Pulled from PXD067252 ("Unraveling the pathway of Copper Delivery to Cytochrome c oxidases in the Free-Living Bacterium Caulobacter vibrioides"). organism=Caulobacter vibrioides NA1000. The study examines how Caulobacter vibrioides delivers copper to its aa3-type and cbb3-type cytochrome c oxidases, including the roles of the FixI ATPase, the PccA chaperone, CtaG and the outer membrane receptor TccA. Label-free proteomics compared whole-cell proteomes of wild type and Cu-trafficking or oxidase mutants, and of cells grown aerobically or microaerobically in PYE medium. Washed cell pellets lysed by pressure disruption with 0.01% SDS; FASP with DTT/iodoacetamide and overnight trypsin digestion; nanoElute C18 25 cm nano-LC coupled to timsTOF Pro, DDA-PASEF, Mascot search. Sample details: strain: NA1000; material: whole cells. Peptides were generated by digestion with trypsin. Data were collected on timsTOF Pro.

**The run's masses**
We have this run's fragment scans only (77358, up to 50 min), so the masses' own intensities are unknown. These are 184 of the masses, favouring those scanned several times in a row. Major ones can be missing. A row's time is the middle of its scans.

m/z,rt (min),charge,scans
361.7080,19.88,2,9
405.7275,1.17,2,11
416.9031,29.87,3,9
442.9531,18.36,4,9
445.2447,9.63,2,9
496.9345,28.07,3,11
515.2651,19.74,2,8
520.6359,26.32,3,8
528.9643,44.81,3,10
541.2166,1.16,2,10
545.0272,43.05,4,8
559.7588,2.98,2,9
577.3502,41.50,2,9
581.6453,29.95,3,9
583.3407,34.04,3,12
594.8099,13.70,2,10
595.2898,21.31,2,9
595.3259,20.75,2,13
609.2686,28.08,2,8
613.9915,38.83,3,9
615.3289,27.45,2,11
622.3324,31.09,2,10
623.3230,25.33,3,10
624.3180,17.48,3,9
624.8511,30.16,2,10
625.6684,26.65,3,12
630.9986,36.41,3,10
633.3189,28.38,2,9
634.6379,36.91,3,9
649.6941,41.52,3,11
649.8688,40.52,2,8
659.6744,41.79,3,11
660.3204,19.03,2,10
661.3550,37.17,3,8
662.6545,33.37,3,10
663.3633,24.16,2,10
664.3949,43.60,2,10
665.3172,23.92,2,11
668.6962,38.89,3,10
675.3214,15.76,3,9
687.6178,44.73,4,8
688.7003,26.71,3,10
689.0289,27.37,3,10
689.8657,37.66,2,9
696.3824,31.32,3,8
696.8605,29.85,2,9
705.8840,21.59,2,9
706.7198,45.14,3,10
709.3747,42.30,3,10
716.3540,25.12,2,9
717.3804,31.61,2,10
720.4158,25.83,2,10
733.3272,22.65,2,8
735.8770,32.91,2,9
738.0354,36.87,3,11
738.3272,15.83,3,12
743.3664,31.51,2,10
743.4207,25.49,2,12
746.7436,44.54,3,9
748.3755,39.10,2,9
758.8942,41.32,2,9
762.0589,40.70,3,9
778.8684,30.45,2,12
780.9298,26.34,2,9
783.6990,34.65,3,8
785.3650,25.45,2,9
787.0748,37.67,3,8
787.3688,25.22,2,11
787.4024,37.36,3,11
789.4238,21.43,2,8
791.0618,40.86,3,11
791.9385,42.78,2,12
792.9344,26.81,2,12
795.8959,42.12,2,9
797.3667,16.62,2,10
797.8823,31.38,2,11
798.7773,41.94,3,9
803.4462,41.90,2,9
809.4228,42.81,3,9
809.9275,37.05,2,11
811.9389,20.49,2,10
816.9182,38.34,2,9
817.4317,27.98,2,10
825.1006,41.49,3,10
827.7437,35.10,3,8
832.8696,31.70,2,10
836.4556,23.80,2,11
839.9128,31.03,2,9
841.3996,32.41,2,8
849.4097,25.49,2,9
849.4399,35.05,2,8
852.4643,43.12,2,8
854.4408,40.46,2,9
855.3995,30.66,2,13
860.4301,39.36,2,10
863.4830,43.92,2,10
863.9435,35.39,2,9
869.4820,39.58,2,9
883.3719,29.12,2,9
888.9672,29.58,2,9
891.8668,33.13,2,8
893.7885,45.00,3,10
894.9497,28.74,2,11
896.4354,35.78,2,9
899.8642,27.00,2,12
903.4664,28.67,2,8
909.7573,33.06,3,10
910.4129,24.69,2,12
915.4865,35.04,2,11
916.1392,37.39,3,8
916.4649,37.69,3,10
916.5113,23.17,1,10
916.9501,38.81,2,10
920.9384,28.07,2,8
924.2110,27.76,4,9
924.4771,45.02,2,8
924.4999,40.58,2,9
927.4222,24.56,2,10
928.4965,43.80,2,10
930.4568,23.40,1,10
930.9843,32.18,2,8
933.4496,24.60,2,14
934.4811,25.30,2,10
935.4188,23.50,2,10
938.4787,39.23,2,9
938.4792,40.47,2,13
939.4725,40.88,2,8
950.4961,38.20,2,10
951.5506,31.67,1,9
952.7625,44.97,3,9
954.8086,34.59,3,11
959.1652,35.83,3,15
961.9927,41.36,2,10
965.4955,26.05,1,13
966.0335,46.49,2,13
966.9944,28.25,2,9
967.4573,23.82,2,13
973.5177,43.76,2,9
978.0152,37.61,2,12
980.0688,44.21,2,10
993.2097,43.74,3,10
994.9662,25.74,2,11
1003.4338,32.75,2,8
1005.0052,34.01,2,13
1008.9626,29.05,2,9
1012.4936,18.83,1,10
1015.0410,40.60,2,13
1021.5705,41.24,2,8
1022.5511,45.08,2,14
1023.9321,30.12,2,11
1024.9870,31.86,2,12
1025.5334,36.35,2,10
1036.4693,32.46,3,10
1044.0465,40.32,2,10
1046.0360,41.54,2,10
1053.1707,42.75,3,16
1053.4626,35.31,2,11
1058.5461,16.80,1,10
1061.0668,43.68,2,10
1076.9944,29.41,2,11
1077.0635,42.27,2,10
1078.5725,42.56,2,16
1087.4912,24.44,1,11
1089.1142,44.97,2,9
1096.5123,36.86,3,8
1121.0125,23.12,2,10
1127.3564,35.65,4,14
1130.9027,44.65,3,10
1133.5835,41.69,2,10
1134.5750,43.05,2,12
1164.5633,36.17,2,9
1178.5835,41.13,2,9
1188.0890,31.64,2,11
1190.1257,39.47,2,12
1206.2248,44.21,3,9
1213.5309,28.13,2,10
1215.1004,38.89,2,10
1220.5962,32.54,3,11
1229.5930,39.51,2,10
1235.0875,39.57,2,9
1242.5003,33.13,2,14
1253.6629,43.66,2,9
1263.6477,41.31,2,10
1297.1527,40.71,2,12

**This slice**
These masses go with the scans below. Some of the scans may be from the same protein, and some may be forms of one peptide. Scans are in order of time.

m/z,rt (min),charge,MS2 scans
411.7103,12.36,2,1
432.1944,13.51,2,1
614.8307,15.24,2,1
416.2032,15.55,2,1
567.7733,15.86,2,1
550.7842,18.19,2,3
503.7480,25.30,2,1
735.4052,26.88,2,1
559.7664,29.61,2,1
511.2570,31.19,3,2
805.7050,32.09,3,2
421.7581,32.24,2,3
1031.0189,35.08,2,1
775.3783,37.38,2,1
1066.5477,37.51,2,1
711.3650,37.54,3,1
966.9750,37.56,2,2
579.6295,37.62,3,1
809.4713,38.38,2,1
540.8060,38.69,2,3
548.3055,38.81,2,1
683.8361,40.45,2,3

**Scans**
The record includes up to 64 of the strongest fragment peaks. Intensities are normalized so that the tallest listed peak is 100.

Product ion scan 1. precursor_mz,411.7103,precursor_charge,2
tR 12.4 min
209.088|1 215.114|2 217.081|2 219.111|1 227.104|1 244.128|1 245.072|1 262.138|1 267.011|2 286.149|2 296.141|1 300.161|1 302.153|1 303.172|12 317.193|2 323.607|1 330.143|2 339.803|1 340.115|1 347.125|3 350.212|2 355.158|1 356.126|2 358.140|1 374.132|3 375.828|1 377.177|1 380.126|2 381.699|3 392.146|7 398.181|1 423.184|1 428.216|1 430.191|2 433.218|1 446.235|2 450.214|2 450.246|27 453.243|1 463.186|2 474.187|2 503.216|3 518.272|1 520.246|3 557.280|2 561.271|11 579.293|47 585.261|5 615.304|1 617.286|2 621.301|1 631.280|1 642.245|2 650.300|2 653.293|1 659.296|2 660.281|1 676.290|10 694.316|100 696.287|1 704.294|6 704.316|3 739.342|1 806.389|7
Matched peaks:
* 303.172 = y3 +AGR
* 450.246 = y4 +F
* 579.293 = y5 +E
* 694.316 = y6 +D
* 244.128 = b2 +KD
* 520.246 = b4 +EF
* 296.141 = b5(2+) +A
* 215.114 = y2-NH3
* 286.149 = y3-NH3
* 433.218 = y4-NH3
* 561.271 = y5-H2O
* 227.104 = b2-NH3
* 355.158 = b3-H2O
* 503.216 = b4-NH3
* 631.280 = b6-NH3
* 219.111 = int. FA
* 374.132 = int. DEF-H2O
* 392.146 = int. DEF
* 463.186 = int. DEFA
Possible peptides:
  KDEFAGR (99%)

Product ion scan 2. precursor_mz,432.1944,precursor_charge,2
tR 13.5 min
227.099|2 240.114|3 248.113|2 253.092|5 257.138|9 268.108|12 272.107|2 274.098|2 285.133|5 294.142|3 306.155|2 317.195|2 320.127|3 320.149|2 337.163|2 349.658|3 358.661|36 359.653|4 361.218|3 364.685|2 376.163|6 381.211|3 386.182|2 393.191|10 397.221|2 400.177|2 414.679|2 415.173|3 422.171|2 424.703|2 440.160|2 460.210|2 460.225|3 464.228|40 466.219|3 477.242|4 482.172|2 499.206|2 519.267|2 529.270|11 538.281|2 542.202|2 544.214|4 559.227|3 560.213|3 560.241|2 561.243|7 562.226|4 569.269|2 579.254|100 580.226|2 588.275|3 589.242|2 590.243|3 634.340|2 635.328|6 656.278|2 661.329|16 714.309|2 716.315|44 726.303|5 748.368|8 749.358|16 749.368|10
Matched peaks:
* 306.155 = y2 +MR
* 393.191 = y3 +S
* 464.228 = y4 +A
* 579.254 = y5 +D
* 716.315 = y6 +H
* 358.661 = y6(2+)
* 285.133 = b2 +FH
* 376.163 = y3-NH3
* 561.243 = y5-H2O
* 562.226 = y5-NH3
* 349.658 = y6-H2O(2+)
* 227.099 = b4-H2O(2+)
* 257.138 = a2
* 253.092 = int. HD
Possible peptides:
  FHDASMR (99%)

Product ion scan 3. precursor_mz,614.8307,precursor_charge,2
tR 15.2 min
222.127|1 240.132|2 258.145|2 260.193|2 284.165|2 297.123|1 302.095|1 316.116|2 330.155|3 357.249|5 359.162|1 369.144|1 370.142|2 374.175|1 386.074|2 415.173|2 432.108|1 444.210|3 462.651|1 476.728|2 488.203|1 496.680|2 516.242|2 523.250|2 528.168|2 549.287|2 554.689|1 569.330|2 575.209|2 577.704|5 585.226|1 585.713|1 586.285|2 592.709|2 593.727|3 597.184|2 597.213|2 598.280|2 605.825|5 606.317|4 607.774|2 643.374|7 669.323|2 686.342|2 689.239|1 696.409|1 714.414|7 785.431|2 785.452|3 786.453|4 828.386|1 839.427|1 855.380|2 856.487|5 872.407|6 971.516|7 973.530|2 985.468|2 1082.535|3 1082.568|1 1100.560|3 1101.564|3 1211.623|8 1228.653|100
Matched peaks:
* 260.193 = y2 +IK
* 357.249 = y3 +P
* 643.374 = y6 +GQT
* 714.414 = y7 +A
* 785.452 = y8 +A
* 856.487 = y9 +A
* 971.516 = y10 +D
* 1100.560 = y11 +E
* 258.145 = b2 +KE
* 444.210 = b4 +DA
* 586.285 = b6 +AA
* 872.407 = b9 +GQT
* 1082.535 = b11 +PI
* 569.330 = y5-NH3
* 696.409 = y7-H2O
* 240.132 = b2-H2O
* 855.380 = b9-NH3
* 476.728 = b10-NH3(2+)
* 605.825 = parent-H2O(2+)
* 606.317 = parent-NH3(2+)
* 1228.653 = parent
* 316.116 = int. EDA
* 1101.564 = y11 M+1
Possible peptides:
  KEDAAAGQTPIK (99%)

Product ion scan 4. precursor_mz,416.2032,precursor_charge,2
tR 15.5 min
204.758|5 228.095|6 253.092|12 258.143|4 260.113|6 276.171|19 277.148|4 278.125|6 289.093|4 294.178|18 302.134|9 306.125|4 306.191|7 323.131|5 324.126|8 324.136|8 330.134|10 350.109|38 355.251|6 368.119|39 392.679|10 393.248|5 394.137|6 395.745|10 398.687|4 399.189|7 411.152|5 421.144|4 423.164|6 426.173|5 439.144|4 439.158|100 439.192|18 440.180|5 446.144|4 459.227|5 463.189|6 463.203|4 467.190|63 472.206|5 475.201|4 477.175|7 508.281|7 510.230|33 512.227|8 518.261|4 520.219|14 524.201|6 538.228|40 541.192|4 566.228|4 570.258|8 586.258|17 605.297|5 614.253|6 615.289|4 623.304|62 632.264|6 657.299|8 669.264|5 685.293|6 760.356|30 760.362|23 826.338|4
Matched peaks:
* 294.178 = y2 +FK
* 393.248 = y3 +V
* 508.281 = y4 +D
* 623.304 = y5 +D
* 760.362 = y6 +H
* 324.126 = b3 +AHD
* 439.158 = b4 +D
* 538.228 = b5 +V
* 685.293 = b6 +F
* 276.171 = y2-H2O
* 605.297 = y5-H2O
* 306.125 = b3-H2O
* 421.144 = b4-H2O
* 520.219 = b5-H2O
* 510.230 = a5
* 657.299 = a6
* 368.119 = int. HDD
* 467.190 = int. HDDV
Possible peptides:
  AHDDVFK (99%)

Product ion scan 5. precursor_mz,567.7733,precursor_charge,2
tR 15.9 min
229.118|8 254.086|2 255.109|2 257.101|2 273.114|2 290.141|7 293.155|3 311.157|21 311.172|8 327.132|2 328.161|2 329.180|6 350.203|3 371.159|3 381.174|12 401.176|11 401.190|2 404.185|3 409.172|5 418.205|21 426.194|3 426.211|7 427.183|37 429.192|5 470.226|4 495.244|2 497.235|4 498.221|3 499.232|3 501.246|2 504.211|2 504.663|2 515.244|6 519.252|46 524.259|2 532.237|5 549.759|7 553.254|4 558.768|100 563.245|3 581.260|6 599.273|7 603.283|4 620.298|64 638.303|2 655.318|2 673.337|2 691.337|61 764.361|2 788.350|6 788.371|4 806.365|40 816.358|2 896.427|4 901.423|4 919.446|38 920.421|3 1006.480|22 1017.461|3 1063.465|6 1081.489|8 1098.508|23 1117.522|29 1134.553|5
Matched peaks:
* 418.205 = y3 +QDR
* 519.252 = y4 +T
* 620.298 = y5 +T
* 691.337 = y6 +A
* 806.365 = y7 +D
* 919.446 = y8 +L
* 1006.480 = y9 +S
* 329.180 = b3 +QSL
* 515.244 = b5 +DA
* 401.176 = y3-NH3
* 501.246 = y4-H2O
* 788.350 = y7-H2O
* 311.172 = b3-H2O
* 426.194 = b4-H2O
* 427.183 = b4-NH3
* 497.235 = b5-H2O
* 498.221 = b5-NH3
* 599.273 = b6-NH3
* 558.768 = parent-H2O(2+)
* 229.118 = int. LD
Possible peptides:
  QSLDATTQDR (99%)

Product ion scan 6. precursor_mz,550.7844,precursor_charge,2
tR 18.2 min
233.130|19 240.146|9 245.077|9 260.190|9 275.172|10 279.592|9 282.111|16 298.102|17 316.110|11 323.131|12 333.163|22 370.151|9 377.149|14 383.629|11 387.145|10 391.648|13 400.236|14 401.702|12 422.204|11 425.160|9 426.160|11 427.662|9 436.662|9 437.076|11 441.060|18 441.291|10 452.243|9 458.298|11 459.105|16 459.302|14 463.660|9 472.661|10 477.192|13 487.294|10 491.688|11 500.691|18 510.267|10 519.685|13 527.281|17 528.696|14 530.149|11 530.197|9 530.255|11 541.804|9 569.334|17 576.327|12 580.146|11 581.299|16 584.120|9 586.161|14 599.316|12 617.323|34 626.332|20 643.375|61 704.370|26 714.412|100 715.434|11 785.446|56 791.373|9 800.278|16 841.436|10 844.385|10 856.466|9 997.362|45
Against scan 3, the neutral mass is about 128.09 Da lighter. The peaks in common include that scan's y6, y7 and y8. Moved by the same mass: scan 3's b4 to 316.110 (b3 here).
Matched peaks:
* 458.298 = y4
* 643.375 = y6 +GQ
* 714.412 = y7 +A
* 785.446 = y8 +A
* 245.077 = b2 +ED
* 316.110 = b3 +A
* 387.145 = b4 +A
* 569.334 = y5-NH3
* 298.102 = b3-H2O
Possible peptides:
  EDAAAGQTPIK (99%)

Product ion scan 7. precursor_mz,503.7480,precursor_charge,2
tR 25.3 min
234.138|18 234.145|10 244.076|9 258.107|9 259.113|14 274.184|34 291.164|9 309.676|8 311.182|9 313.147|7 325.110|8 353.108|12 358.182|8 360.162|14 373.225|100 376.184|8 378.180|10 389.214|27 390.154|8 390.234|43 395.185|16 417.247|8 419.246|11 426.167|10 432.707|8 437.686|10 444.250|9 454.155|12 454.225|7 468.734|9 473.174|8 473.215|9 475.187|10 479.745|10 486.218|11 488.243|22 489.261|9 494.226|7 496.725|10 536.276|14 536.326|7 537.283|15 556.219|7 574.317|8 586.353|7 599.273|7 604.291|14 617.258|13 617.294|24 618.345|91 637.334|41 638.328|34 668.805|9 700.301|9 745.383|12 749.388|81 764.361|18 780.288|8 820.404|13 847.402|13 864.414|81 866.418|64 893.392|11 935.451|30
Matched peaks:
* 234.145 = y2 +SK
* 291.164 = y3 +G
* 390.234 = y4 +V
* 618.345 = y6 +ID
* 309.676 = y6(2+)
* 749.388 = y7 +M
* 864.414 = y8 +D
* 432.707 = y8(2+)
* 935.451 = y9 +A
* 258.107 = b3 +AAD
* 617.258 = b6 +MID
* 488.243 = y5-NH3
* 475.187 = int. DMID
Possible peptides:
  AADMIDVGSK (99%)

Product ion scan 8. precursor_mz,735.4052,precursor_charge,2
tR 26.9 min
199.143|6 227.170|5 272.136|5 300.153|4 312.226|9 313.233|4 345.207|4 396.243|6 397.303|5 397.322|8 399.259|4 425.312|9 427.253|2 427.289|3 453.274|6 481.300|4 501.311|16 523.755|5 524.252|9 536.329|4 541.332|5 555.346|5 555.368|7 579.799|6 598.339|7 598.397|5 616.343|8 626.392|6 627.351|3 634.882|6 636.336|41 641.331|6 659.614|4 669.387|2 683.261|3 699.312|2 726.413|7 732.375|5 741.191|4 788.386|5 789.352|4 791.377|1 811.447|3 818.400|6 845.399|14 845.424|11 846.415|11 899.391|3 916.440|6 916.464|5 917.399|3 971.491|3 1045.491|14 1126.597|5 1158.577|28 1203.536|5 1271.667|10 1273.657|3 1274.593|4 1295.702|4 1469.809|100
Matched peaks:
* 345.207 = y3 +PTK
* 501.311 = y4 +R
* 616.343 = y5 +D
* 788.386 = y7 +GD
* 845.399 = y8 +G
* 916.440 = y9 +A
* 1045.491 = y10 +E
* 1158.577 = y11 +L
* 579.799 = y11(2+)
* 1271.667 = y12 +L
* 636.336 = y12(2+)
* 199.143 = b2 +VV
* 312.226 = b3 +L
* 425.312 = b4 +L
* 598.339 = y5-H2O
* 427.253 = int. LLEA
Possible peptides:
  VVLLEAGGDDRPTK (99%)

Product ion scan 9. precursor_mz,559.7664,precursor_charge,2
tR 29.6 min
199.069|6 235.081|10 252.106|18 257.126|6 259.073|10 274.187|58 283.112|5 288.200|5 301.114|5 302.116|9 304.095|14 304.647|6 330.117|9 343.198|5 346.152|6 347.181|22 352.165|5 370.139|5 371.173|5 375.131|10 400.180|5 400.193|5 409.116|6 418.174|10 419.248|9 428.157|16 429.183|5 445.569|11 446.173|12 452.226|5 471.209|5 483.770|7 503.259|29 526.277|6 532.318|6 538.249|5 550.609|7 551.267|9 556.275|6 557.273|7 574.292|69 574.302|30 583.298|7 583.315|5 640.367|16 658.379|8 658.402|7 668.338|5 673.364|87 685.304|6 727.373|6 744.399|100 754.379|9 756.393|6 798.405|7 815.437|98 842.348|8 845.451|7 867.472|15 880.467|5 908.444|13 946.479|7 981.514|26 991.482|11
Matched peaks:
* 274.187 = y2 +VR
* 673.364 = y6
* 744.399 = y7 +A
* 375.131 = b4
* 446.173 = b5 +A
* 727.373 = y7-NH3
* 428.157 = b5-H2O
* 418.174 = a5
* 551.267 = parent-NH3(2+)
* 301.114 = int. GGAD
* 400.193 = int. GADR
Possible peptides:
  [Acetyl]-M[Oxidation]AGGADRGAVR (40%)
  none of these (60%)

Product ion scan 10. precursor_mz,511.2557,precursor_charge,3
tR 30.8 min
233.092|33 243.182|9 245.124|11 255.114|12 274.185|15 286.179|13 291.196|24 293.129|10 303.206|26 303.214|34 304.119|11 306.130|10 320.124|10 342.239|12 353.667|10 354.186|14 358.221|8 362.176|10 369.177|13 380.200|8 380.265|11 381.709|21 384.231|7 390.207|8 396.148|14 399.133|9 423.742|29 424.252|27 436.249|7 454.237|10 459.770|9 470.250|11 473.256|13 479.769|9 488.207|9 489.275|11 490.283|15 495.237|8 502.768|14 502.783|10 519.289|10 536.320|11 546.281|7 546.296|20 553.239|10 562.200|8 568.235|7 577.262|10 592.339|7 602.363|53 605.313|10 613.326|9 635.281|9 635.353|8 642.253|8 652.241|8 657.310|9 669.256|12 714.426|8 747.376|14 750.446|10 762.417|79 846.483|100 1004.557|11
Matched peaks:
* 303.214 = y2 +KR
* 489.275 = y4 +AD
* 602.363 = y5 +L
* 846.483 = y7 +PF
* 423.742 = y7(2+)
* 1004.557 = y9 +SA
* 502.783 = y9(2+)
* 546.296 = y10(2+) +S
* 669.256 = b6-NH3
Possible peptides:
  YNYSSAPFLADKR (99%)

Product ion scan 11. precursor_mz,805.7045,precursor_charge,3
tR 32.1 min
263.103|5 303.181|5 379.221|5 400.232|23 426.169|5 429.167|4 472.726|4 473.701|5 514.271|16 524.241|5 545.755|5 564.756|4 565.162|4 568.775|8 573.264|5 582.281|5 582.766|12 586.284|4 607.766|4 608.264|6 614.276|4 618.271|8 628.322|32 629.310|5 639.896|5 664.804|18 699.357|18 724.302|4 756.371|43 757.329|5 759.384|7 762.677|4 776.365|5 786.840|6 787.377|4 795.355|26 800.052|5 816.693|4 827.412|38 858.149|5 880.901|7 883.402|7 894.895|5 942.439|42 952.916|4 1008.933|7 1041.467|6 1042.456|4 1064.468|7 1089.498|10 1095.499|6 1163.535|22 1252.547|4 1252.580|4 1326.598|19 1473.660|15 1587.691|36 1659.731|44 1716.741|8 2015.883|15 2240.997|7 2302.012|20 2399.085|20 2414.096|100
Matched peaks: no assignments
Possible peptides: not identified

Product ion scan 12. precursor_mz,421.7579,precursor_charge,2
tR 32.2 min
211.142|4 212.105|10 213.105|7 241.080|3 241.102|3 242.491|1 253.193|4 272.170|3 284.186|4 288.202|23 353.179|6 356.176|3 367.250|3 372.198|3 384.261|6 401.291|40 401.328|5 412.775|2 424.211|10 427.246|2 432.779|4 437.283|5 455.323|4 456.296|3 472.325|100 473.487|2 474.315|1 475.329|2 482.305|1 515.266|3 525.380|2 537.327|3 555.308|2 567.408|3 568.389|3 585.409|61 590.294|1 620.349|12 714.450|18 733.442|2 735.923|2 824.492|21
Matched peaks:
* 288.202 = y2 +LR
* 401.291 = y3 +L
* 472.325 = y4 +A
* 585.409 = y5 +I
* 714.450 = y6 +E
* 555.308 = b5
* 384.261 = y3-NH3
* 241.080 = b2-NH3
* 353.179 = b3-H2O
Possible peptides:
  QEIALLR (99%)

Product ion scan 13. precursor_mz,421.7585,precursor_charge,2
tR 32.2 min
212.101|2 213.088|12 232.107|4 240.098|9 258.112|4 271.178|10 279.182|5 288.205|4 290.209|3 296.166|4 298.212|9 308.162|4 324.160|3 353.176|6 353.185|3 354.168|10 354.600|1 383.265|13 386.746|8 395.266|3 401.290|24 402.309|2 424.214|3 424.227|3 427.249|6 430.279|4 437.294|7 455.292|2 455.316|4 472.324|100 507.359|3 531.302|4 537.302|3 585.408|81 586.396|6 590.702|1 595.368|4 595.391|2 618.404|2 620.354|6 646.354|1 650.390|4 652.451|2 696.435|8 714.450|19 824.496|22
The same precursor as scan 12 and at about the same time. The peaks in common include that scan's y2, y3, y4, y5 and y6.
Matched peaks:
* 288.205 = y2 +LR
* 401.290 = y3 +L
* 472.324 = y4 +A
* 585.408 = y5 +I
* 714.450 = y6 +E
* 258.112 = b2 +QE
* 271.178 = y2-NH3
* 455.292 = y4-NH3
* 696.435 = y6-H2O
* 240.098 = b2-H2O
* 353.185 = b3-H2O
* 354.168 = b3-NH3
* 424.214 = b4-H2O
* 537.302 = b5-H2O
* 650.390 = b6-H2O
* 298.212 = int. IAL
Possible peptides:
  QEIALLR (99%)

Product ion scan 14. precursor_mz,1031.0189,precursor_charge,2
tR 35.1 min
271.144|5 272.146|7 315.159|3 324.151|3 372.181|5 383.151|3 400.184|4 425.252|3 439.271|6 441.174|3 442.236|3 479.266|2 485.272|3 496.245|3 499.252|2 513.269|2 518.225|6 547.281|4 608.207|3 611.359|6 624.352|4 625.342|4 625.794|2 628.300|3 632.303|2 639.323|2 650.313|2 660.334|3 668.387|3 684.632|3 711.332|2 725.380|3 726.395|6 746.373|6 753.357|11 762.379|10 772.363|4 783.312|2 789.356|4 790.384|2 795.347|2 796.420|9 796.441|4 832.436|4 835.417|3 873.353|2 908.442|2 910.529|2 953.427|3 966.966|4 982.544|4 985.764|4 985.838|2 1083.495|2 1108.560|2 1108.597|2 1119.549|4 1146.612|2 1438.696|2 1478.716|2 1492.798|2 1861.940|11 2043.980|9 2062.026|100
Matched peaks:
* 725.380 = y6
* 796.420 = y7 +A
* 1108.597 = y10 +QAL
* 746.373 = y13(2+) +GYY
* 1861.940 = y17
* 271.144 = b3 +AQA
* 400.184 = b4 +E
* 513.269 = b5 +L
* 790.384 = b8 +GGY
* 953.427 = b9 +Y
* 383.151 = b4-NH3
* 496.245 = b5-NH3
* 772.363 = b8-H2O
* 485.272 = a5
* 762.379 = a8
Possible peptides:
  AQAELGGYYQALATGEYKK (99%)

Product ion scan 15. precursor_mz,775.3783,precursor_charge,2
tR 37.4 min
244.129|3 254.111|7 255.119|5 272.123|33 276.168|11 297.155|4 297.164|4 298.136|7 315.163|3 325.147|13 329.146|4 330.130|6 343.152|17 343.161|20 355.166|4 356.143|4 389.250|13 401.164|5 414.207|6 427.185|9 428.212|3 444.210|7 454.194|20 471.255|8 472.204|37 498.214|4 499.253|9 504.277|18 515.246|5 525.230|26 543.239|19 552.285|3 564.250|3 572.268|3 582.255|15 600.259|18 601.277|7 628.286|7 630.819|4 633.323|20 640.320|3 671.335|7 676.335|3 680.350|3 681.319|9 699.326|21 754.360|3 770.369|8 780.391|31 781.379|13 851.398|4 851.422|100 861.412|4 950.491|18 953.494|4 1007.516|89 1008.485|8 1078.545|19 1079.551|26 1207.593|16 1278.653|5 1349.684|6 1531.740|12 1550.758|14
Matched peaks:
* 276.168 = y2 +TR
* 389.250 = y3 +L
* 504.277 = y4 +D
* 633.323 = y5 +E
* 780.391 = y6 +F
* 851.422 = y7 +A
* 950.491 = y8 +V
* 1007.516 = y9 +G
* 1078.545 = y10 +A
* 1207.593 = y11 +E
* 1278.653 = y12 +A
* 1349.684 = y13 +A
* 272.123 = b3 +EAA
* 343.161 = b4 +A
* 472.204 = b5 +E
* 543.239 = b6 +A
* 600.259 = b7 +G
* 699.326 = b8 +V
* 770.369 = b9 +A
* 630.819 = y12-H2O(2+)
* 254.111 = b3-H2O
* 325.147 = b4-H2O
* 454.194 = b5-H2O
* 525.230 = b6-H2O
* 582.255 = b7-H2O
* 681.319 = b8-H2O
* 244.129 = a3
* 315.163 = a4
* 444.210 = a5
* 515.246 = a6
* 572.268 = a7
* 671.335 = a8
* 329.146 = int. AEAG
* 1079.551 = y10 M+1
Possible peptides:
  EAAAEAGVAFEDLTR (99%)

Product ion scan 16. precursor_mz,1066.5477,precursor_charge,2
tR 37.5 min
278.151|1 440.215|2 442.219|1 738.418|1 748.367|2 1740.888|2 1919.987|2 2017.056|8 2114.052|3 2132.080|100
Matched peaks:
* 278.151 = y2 +MK
* 748.367 = y7
* 1919.987 = y18
* 2017.056 = y19 +P
* 440.215 = b4
* 2132.080 = parent
Possible peptides:
  DPQVLIAHPDQGINGIADMK (90%)

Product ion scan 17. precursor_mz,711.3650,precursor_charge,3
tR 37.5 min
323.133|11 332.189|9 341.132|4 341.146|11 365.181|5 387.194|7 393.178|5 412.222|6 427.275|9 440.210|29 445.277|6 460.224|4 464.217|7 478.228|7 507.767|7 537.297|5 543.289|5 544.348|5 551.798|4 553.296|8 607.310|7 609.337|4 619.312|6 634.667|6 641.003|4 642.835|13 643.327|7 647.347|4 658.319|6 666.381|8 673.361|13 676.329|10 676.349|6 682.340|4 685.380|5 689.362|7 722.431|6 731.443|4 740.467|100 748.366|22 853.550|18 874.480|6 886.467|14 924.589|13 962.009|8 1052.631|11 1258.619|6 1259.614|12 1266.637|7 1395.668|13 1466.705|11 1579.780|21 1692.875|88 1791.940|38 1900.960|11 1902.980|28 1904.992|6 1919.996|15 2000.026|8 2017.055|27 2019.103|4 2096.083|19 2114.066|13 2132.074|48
The same neutral mass as scan 16, at another charge and at about the same time. Shared peaks include scan 16's b4, y7, y18 and y19.
Matched peaks:
* 393.178 = y3 +DMK
* 464.217 = y4 +A
* 748.366 = y7 +NGI
* 1258.619 = y12
* 1395.668 = y13 +H
* 1466.705 = y14 +A
* 1579.780 = y15 +I
* 1692.875 = y16 +L
* 1791.940 = y17 +V
* 1919.996 = y18 +Q
* 2017.055 = y19 +P
* 341.146 = b3 +DPQ
* 440.210 = b4 +V
* 553.296 = b5 +L
* 666.381 = b6 +I
* 874.480 = b8 +AH
* 1902.980 = y18-NH3
* 2000.026 = y19-NH3
* 323.133 = b3-H2O
* 412.222 = a4
* 2132.074 = parent
Possible peptides:
  DPQVLIAHPDQGINGIADMK (99%)

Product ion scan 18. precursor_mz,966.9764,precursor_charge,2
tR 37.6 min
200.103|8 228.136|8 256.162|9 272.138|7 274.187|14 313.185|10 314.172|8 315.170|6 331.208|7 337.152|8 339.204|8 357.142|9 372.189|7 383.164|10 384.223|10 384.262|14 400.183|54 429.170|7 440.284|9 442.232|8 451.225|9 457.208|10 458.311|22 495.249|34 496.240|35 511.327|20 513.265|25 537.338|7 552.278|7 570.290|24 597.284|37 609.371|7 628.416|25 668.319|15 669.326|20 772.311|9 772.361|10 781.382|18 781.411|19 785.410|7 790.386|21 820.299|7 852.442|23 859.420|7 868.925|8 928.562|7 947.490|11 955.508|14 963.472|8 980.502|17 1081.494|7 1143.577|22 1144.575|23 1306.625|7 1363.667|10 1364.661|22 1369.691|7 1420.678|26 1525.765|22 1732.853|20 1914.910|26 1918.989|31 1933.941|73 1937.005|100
Compared with scan 14, the neutral mass is about 128.08 Da lighter. Recurring here: that scan's b4, b5 and b8. Moved by the same mass: scan 14's y6 to 597.284 (y5 here), y7 to 668.319 (y6 here), y10 to 980.502 (y9 here).
Matched peaks:
* 496.240 = y4
* 597.284 = y5 +T
* 668.319 = y6 +A
* 781.411 = y7 +L
* 852.442 = y8 +A
* 980.502 = y9 +Q
* 1143.577 = y10 +Y
* 1306.625 = y11 +Y
* 1363.667 = y12 +G
* 1420.678 = y13 +G
* 200.103 = b2 +AQ
* 400.183 = b4 +AE
* 513.265 = b5 +L
* 570.290 = b6 +G
* 790.386 = b8 +GY
* 1081.494 = b10 +YQ
* 963.472 = y9-NH3
* 383.164 = b4-NH3
* 495.249 = b5-H2O
* 552.278 = b6-H2O
* 772.361 = b8-H2O
* 372.189 = a4
* 228.136 = int. LGG
* 313.185 = int. QAL
* 314.172 = int. AEL
* 384.223 = int. QALA
* 442.232 = int. QAEL
* 1144.575 = y10 M+1
Possible peptides:
  AQAELGGYYQALATGEYK (99%)

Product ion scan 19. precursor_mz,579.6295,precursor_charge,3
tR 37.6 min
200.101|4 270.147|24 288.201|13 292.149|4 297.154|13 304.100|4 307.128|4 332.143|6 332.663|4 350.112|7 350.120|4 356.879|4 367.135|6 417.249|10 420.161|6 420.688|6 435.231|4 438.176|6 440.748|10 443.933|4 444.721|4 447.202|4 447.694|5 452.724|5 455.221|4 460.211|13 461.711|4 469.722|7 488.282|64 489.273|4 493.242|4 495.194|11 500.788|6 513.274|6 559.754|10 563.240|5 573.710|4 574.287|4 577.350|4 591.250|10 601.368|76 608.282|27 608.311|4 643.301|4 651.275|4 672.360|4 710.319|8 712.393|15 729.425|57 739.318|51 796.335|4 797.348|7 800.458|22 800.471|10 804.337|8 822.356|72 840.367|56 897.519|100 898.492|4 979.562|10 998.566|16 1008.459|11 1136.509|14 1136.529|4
Matched peaks:
* 288.201 = y2 +LR
* 417.249 = y3 +E
* 488.282 = y4 +A
* 601.368 = y5 +I
* 729.425 = y6 +Q
* 800.458 = y7 +A
* 897.519 = y8 +P
* 998.566 = y9 +T
* 367.135 = b3 +DNH
* 438.176 = b4 +A
* 495.194 = b5 +G
* 608.282 = b6 +L
* 739.318 = b7 +M
* 840.367 = b8 +T
* 420.688 = b8(2+)
* 1008.459 = b10 +PA
* 1136.509 = b11 +Q
* 712.393 = y6-NH3
* 440.748 = y8-NH3(2+)
* 350.112 = b3-NH3
* 420.161 = b4-H2O
* 591.250 = b6-NH3
* 822.356 = b8-H2O
* 460.211 = b9-H2O(2+)
* 559.754 = b11-H2O(2+)
* 270.147 = int. TPA
* 297.154 = int. PAQ
Possible peptides:
  DNHAGLMTPAQIAELR (99%)

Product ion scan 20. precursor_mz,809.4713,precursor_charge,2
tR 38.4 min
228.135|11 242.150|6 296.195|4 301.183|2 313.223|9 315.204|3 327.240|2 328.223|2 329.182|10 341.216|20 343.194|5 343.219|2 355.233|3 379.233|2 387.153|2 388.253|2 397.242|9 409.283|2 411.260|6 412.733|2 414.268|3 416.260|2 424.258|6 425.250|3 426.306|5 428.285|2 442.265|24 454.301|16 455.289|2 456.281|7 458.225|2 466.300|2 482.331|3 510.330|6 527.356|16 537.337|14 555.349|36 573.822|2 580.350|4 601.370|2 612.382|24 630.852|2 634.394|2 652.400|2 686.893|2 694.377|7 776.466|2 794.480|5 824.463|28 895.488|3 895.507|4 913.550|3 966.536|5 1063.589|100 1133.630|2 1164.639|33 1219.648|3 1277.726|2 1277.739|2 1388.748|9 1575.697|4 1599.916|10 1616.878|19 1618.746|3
Matched peaks:
* 416.260 = y4
* 612.382 = y6 +PV
* 824.463 = y8 +PD
* 412.733 = y8(2+)
* 895.507 = y9 +A
* 966.536 = y10 +A
* 1063.589 = y11 +P
* 1164.639 = y12 +T
* 1277.726 = y13 +L
* 228.135 = b3 +GAV
* 341.216 = b4 +I
* 454.301 = b5 +L
* 555.349 = b6 +T
* 652.400 = b7 +P
* 794.480 = b9 +AA
* 573.822 = y12-H2O(2+)
* 630.852 = y13-NH3(2+)
* 686.893 = y14-H2O(2+)
* 537.337 = b6-H2O
* 634.394 = b7-H2O
* 776.466 = b9-H2O
* 313.223 = a4
* 426.306 = a5
* 527.356 = a6
* 242.150 = int. AVA
* 328.223 = int. ILT
Possible peptides:
  GAVILTPAAPDPVAVAR (99%)

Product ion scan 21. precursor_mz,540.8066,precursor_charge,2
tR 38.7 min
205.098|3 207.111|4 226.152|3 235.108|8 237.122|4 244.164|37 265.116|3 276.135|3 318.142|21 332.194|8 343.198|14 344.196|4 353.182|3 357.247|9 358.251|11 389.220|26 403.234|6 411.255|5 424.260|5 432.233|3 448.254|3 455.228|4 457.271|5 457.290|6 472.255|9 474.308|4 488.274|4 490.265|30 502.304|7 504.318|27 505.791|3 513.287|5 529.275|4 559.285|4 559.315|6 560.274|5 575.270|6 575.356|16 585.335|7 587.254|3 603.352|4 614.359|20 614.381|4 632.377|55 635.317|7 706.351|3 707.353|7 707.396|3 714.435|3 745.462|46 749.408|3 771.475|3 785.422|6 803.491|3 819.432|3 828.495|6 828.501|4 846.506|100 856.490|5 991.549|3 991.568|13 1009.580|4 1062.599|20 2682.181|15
Matched peaks:
* 244.164 = y2 +PK
* 357.247 = y3 +L
* 504.318 = y4 +F
* 632.377 = y5 +Q
* 745.462 = y6 +L
* 846.506 = y7 +T
* 1009.580 = y8 +Y
* 235.108 = b2 +AY
* 828.495 = y7-H2O
* 991.568 = y8-H2O
* 318.142 = b3-H2O
* 559.285 = b5-H2O
* 560.274 = b5-NH3
* 706.351 = b6-H2O
* 819.432 = b7-H2O
* 207.111 = a2
* 276.135 = int. QF
* 343.198 = int. TLQ
* 389.220 = int. LQF
* 490.265 = int. TLQF
* 502.304 = int. LQFL
Possible peptides:
  AYTLQFLPK (99%)

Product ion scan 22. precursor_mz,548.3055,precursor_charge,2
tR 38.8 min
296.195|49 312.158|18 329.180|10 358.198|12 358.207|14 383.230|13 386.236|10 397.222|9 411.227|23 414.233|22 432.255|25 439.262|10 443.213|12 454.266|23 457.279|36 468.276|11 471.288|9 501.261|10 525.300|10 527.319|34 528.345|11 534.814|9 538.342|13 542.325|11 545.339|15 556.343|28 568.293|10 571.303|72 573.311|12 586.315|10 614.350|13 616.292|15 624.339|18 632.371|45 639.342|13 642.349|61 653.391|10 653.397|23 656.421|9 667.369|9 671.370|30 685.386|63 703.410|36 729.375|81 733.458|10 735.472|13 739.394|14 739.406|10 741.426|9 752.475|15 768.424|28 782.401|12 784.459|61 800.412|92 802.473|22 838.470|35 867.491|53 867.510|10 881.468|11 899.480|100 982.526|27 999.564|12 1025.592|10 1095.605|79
Matched peaks: no assignments
Possible peptides: no confident match
A peptide near this m/z would explain some peaks: AKVDLDPVVASIGLSR/3 at m/z 547.32, with b4 414.233, y4 432.255, b5 527.319, y5 545.339, y6 632.371, b6 642.349, y7 703.410, b7 739.394, y8 802.473, b8 838.470, b11 1095.605

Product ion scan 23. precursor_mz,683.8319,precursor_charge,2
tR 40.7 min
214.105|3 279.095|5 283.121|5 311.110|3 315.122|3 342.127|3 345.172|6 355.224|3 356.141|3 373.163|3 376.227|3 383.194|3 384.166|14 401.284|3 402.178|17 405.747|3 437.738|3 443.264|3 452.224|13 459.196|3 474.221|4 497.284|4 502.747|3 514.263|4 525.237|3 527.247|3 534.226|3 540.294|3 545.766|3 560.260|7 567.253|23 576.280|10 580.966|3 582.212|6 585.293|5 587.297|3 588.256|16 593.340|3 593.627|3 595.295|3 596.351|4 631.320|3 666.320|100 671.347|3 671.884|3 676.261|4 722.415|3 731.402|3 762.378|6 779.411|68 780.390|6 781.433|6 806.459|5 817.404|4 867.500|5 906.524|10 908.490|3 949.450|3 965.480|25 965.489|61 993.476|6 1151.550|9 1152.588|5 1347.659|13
Matched peaks:
* 452.224 = y3 +YNR
* 567.253 = y4 +D
* 666.320 = y5 +V
* 779.411 = y6 +I
* 965.480 = y7 +W
* 1151.550 = y8 +W
* 576.280 = y8(2+)
* 402.178 = b3 +NTW
* 588.256 = b4 +W
* 762.378 = y6-NH3
* 384.166 = b3-H2O
* 560.260 = a4
* 279.095 = int. DY
* 345.172 = int. WW-CO
* 373.163 = int. WW
* 514.263 = int. WIVD
* 587.297 = int. TWWI
Possible peptides:
  NTWWIVDYNR (99%)

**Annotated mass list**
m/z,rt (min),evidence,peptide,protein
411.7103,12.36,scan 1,KDEFAGR,Pyruvate dehydrogenase E1 component (A0A0H3C7Q0)
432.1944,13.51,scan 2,FHDASMR,MCP-signal associated domain protein (A0A0H3C4V2)
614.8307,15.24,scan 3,KEDAAAGQTPIK,ABC transporter substrate-binding protein (A0A0H3CCW7)
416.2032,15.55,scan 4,AHDDVFK,Pyruvate dehydrogenase E1 component (A0A0H3C7Q0)
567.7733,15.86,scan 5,QSLDATTQDR,Pyruvate dehydrogenase E1 component (A0A0H3C7Q0)
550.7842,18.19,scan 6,EDAAAGQTPIK,ABC transporter substrate-binding protein (A0A0H3CCW7)
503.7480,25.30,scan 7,AADMIDVGSK,MCP-signal associated domain protein (A0A0H3C4V2)
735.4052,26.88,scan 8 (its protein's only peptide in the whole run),VVLLEAGGDDRPTK,"Oxidoreductase, GMC family (A0A0H3C6W7) (rests on one peptide)"
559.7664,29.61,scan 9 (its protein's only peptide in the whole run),[Acetyl]-M[Oxidation]AGGADRGAVR (only a guess),"DUF4175 domain-containing protein (Q9A4K2), if the peptide is right (rests on one peptide)"
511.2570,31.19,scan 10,YNYSSAPFLADKR,ABC transporter substrate-binding protein (A0A0H3CCW7)
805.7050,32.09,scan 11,no label,-
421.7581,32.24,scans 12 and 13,QEIALLR,Pyruvate dehydrogenase E1 component (A0A0H3C7Q0)
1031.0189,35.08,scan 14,AQAELGGYYQALATGEYKK,ABC transporter substrate-binding protein (A0A0H3CCW7)
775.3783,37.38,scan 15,EAAAEAGVAFEDLTR,"tRNA threonylcarbamoyl adenosine modification protein, YeaZ family (A0A0H3C4D9)"
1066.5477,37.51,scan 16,DPQVLIAHPDQGINGIADMK,ABC transporter substrate-binding protein (A0A0H3CCW7)
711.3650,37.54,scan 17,DPQVLIAHPDQGINGIADMK,ABC transporter substrate-binding protein (A0A0H3CCW7)
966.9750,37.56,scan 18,AQAELGGYYQALATGEYK,ABC transporter substrate-binding protein (A0A0H3CCW7)
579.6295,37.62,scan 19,DNHAGLMTPAQIAELR,Pyruvate dehydrogenase E1 component (A0A0H3C7Q0)
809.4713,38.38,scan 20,GAVILTPAAPDPVAVAR,"tRNA threonylcarbamoyl adenosine modification protein, YeaZ family (A0A0H3C4D9)"
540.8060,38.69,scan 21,AYTLQFLPK,ABC transporter substrate-binding protein (A0A0H3CCW7)
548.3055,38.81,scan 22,no label,-
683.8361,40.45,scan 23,NTWWIVDYNR,Pyruvate dehydrogenase E1 component (A0A0H3C7Q0)

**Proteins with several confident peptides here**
- Scans 1, 4, 5, 12, 13, 19 and 23: 6 peptides of Pyruvate dehydrogenase E1 component (CCNA_01263, A0A0H3C7Q0). These scans cover residues 11-17, 187-206, 340-355, 437-443 and 471-477 of its 784 residues.
- Scans 2 and 7: 2 peptides of MCP-signal associated domain protein (CCNA_00888, A0A0H3C4V2). These scans cover residues 87-103 of its 117 residues.
- Scans 3, 6, 10, 14, 16, 17, 18 and 21: 7 peptides of ABC transporter substrate-binding protein (CCNA_02716, A0A0H3CCW7). These scans cover residues 26-37, 44-62, 118-137, 169-181 and 324-332 of its 334 residues.
- Scans 15 and 20: 2 peptides of tRNA threonylcarbamoyl adenosine modification protein, YeaZ family (CCNA_00057, A0A0H3C4D9). These scans cover residues 44-58 and 168-184 of its 211 residues.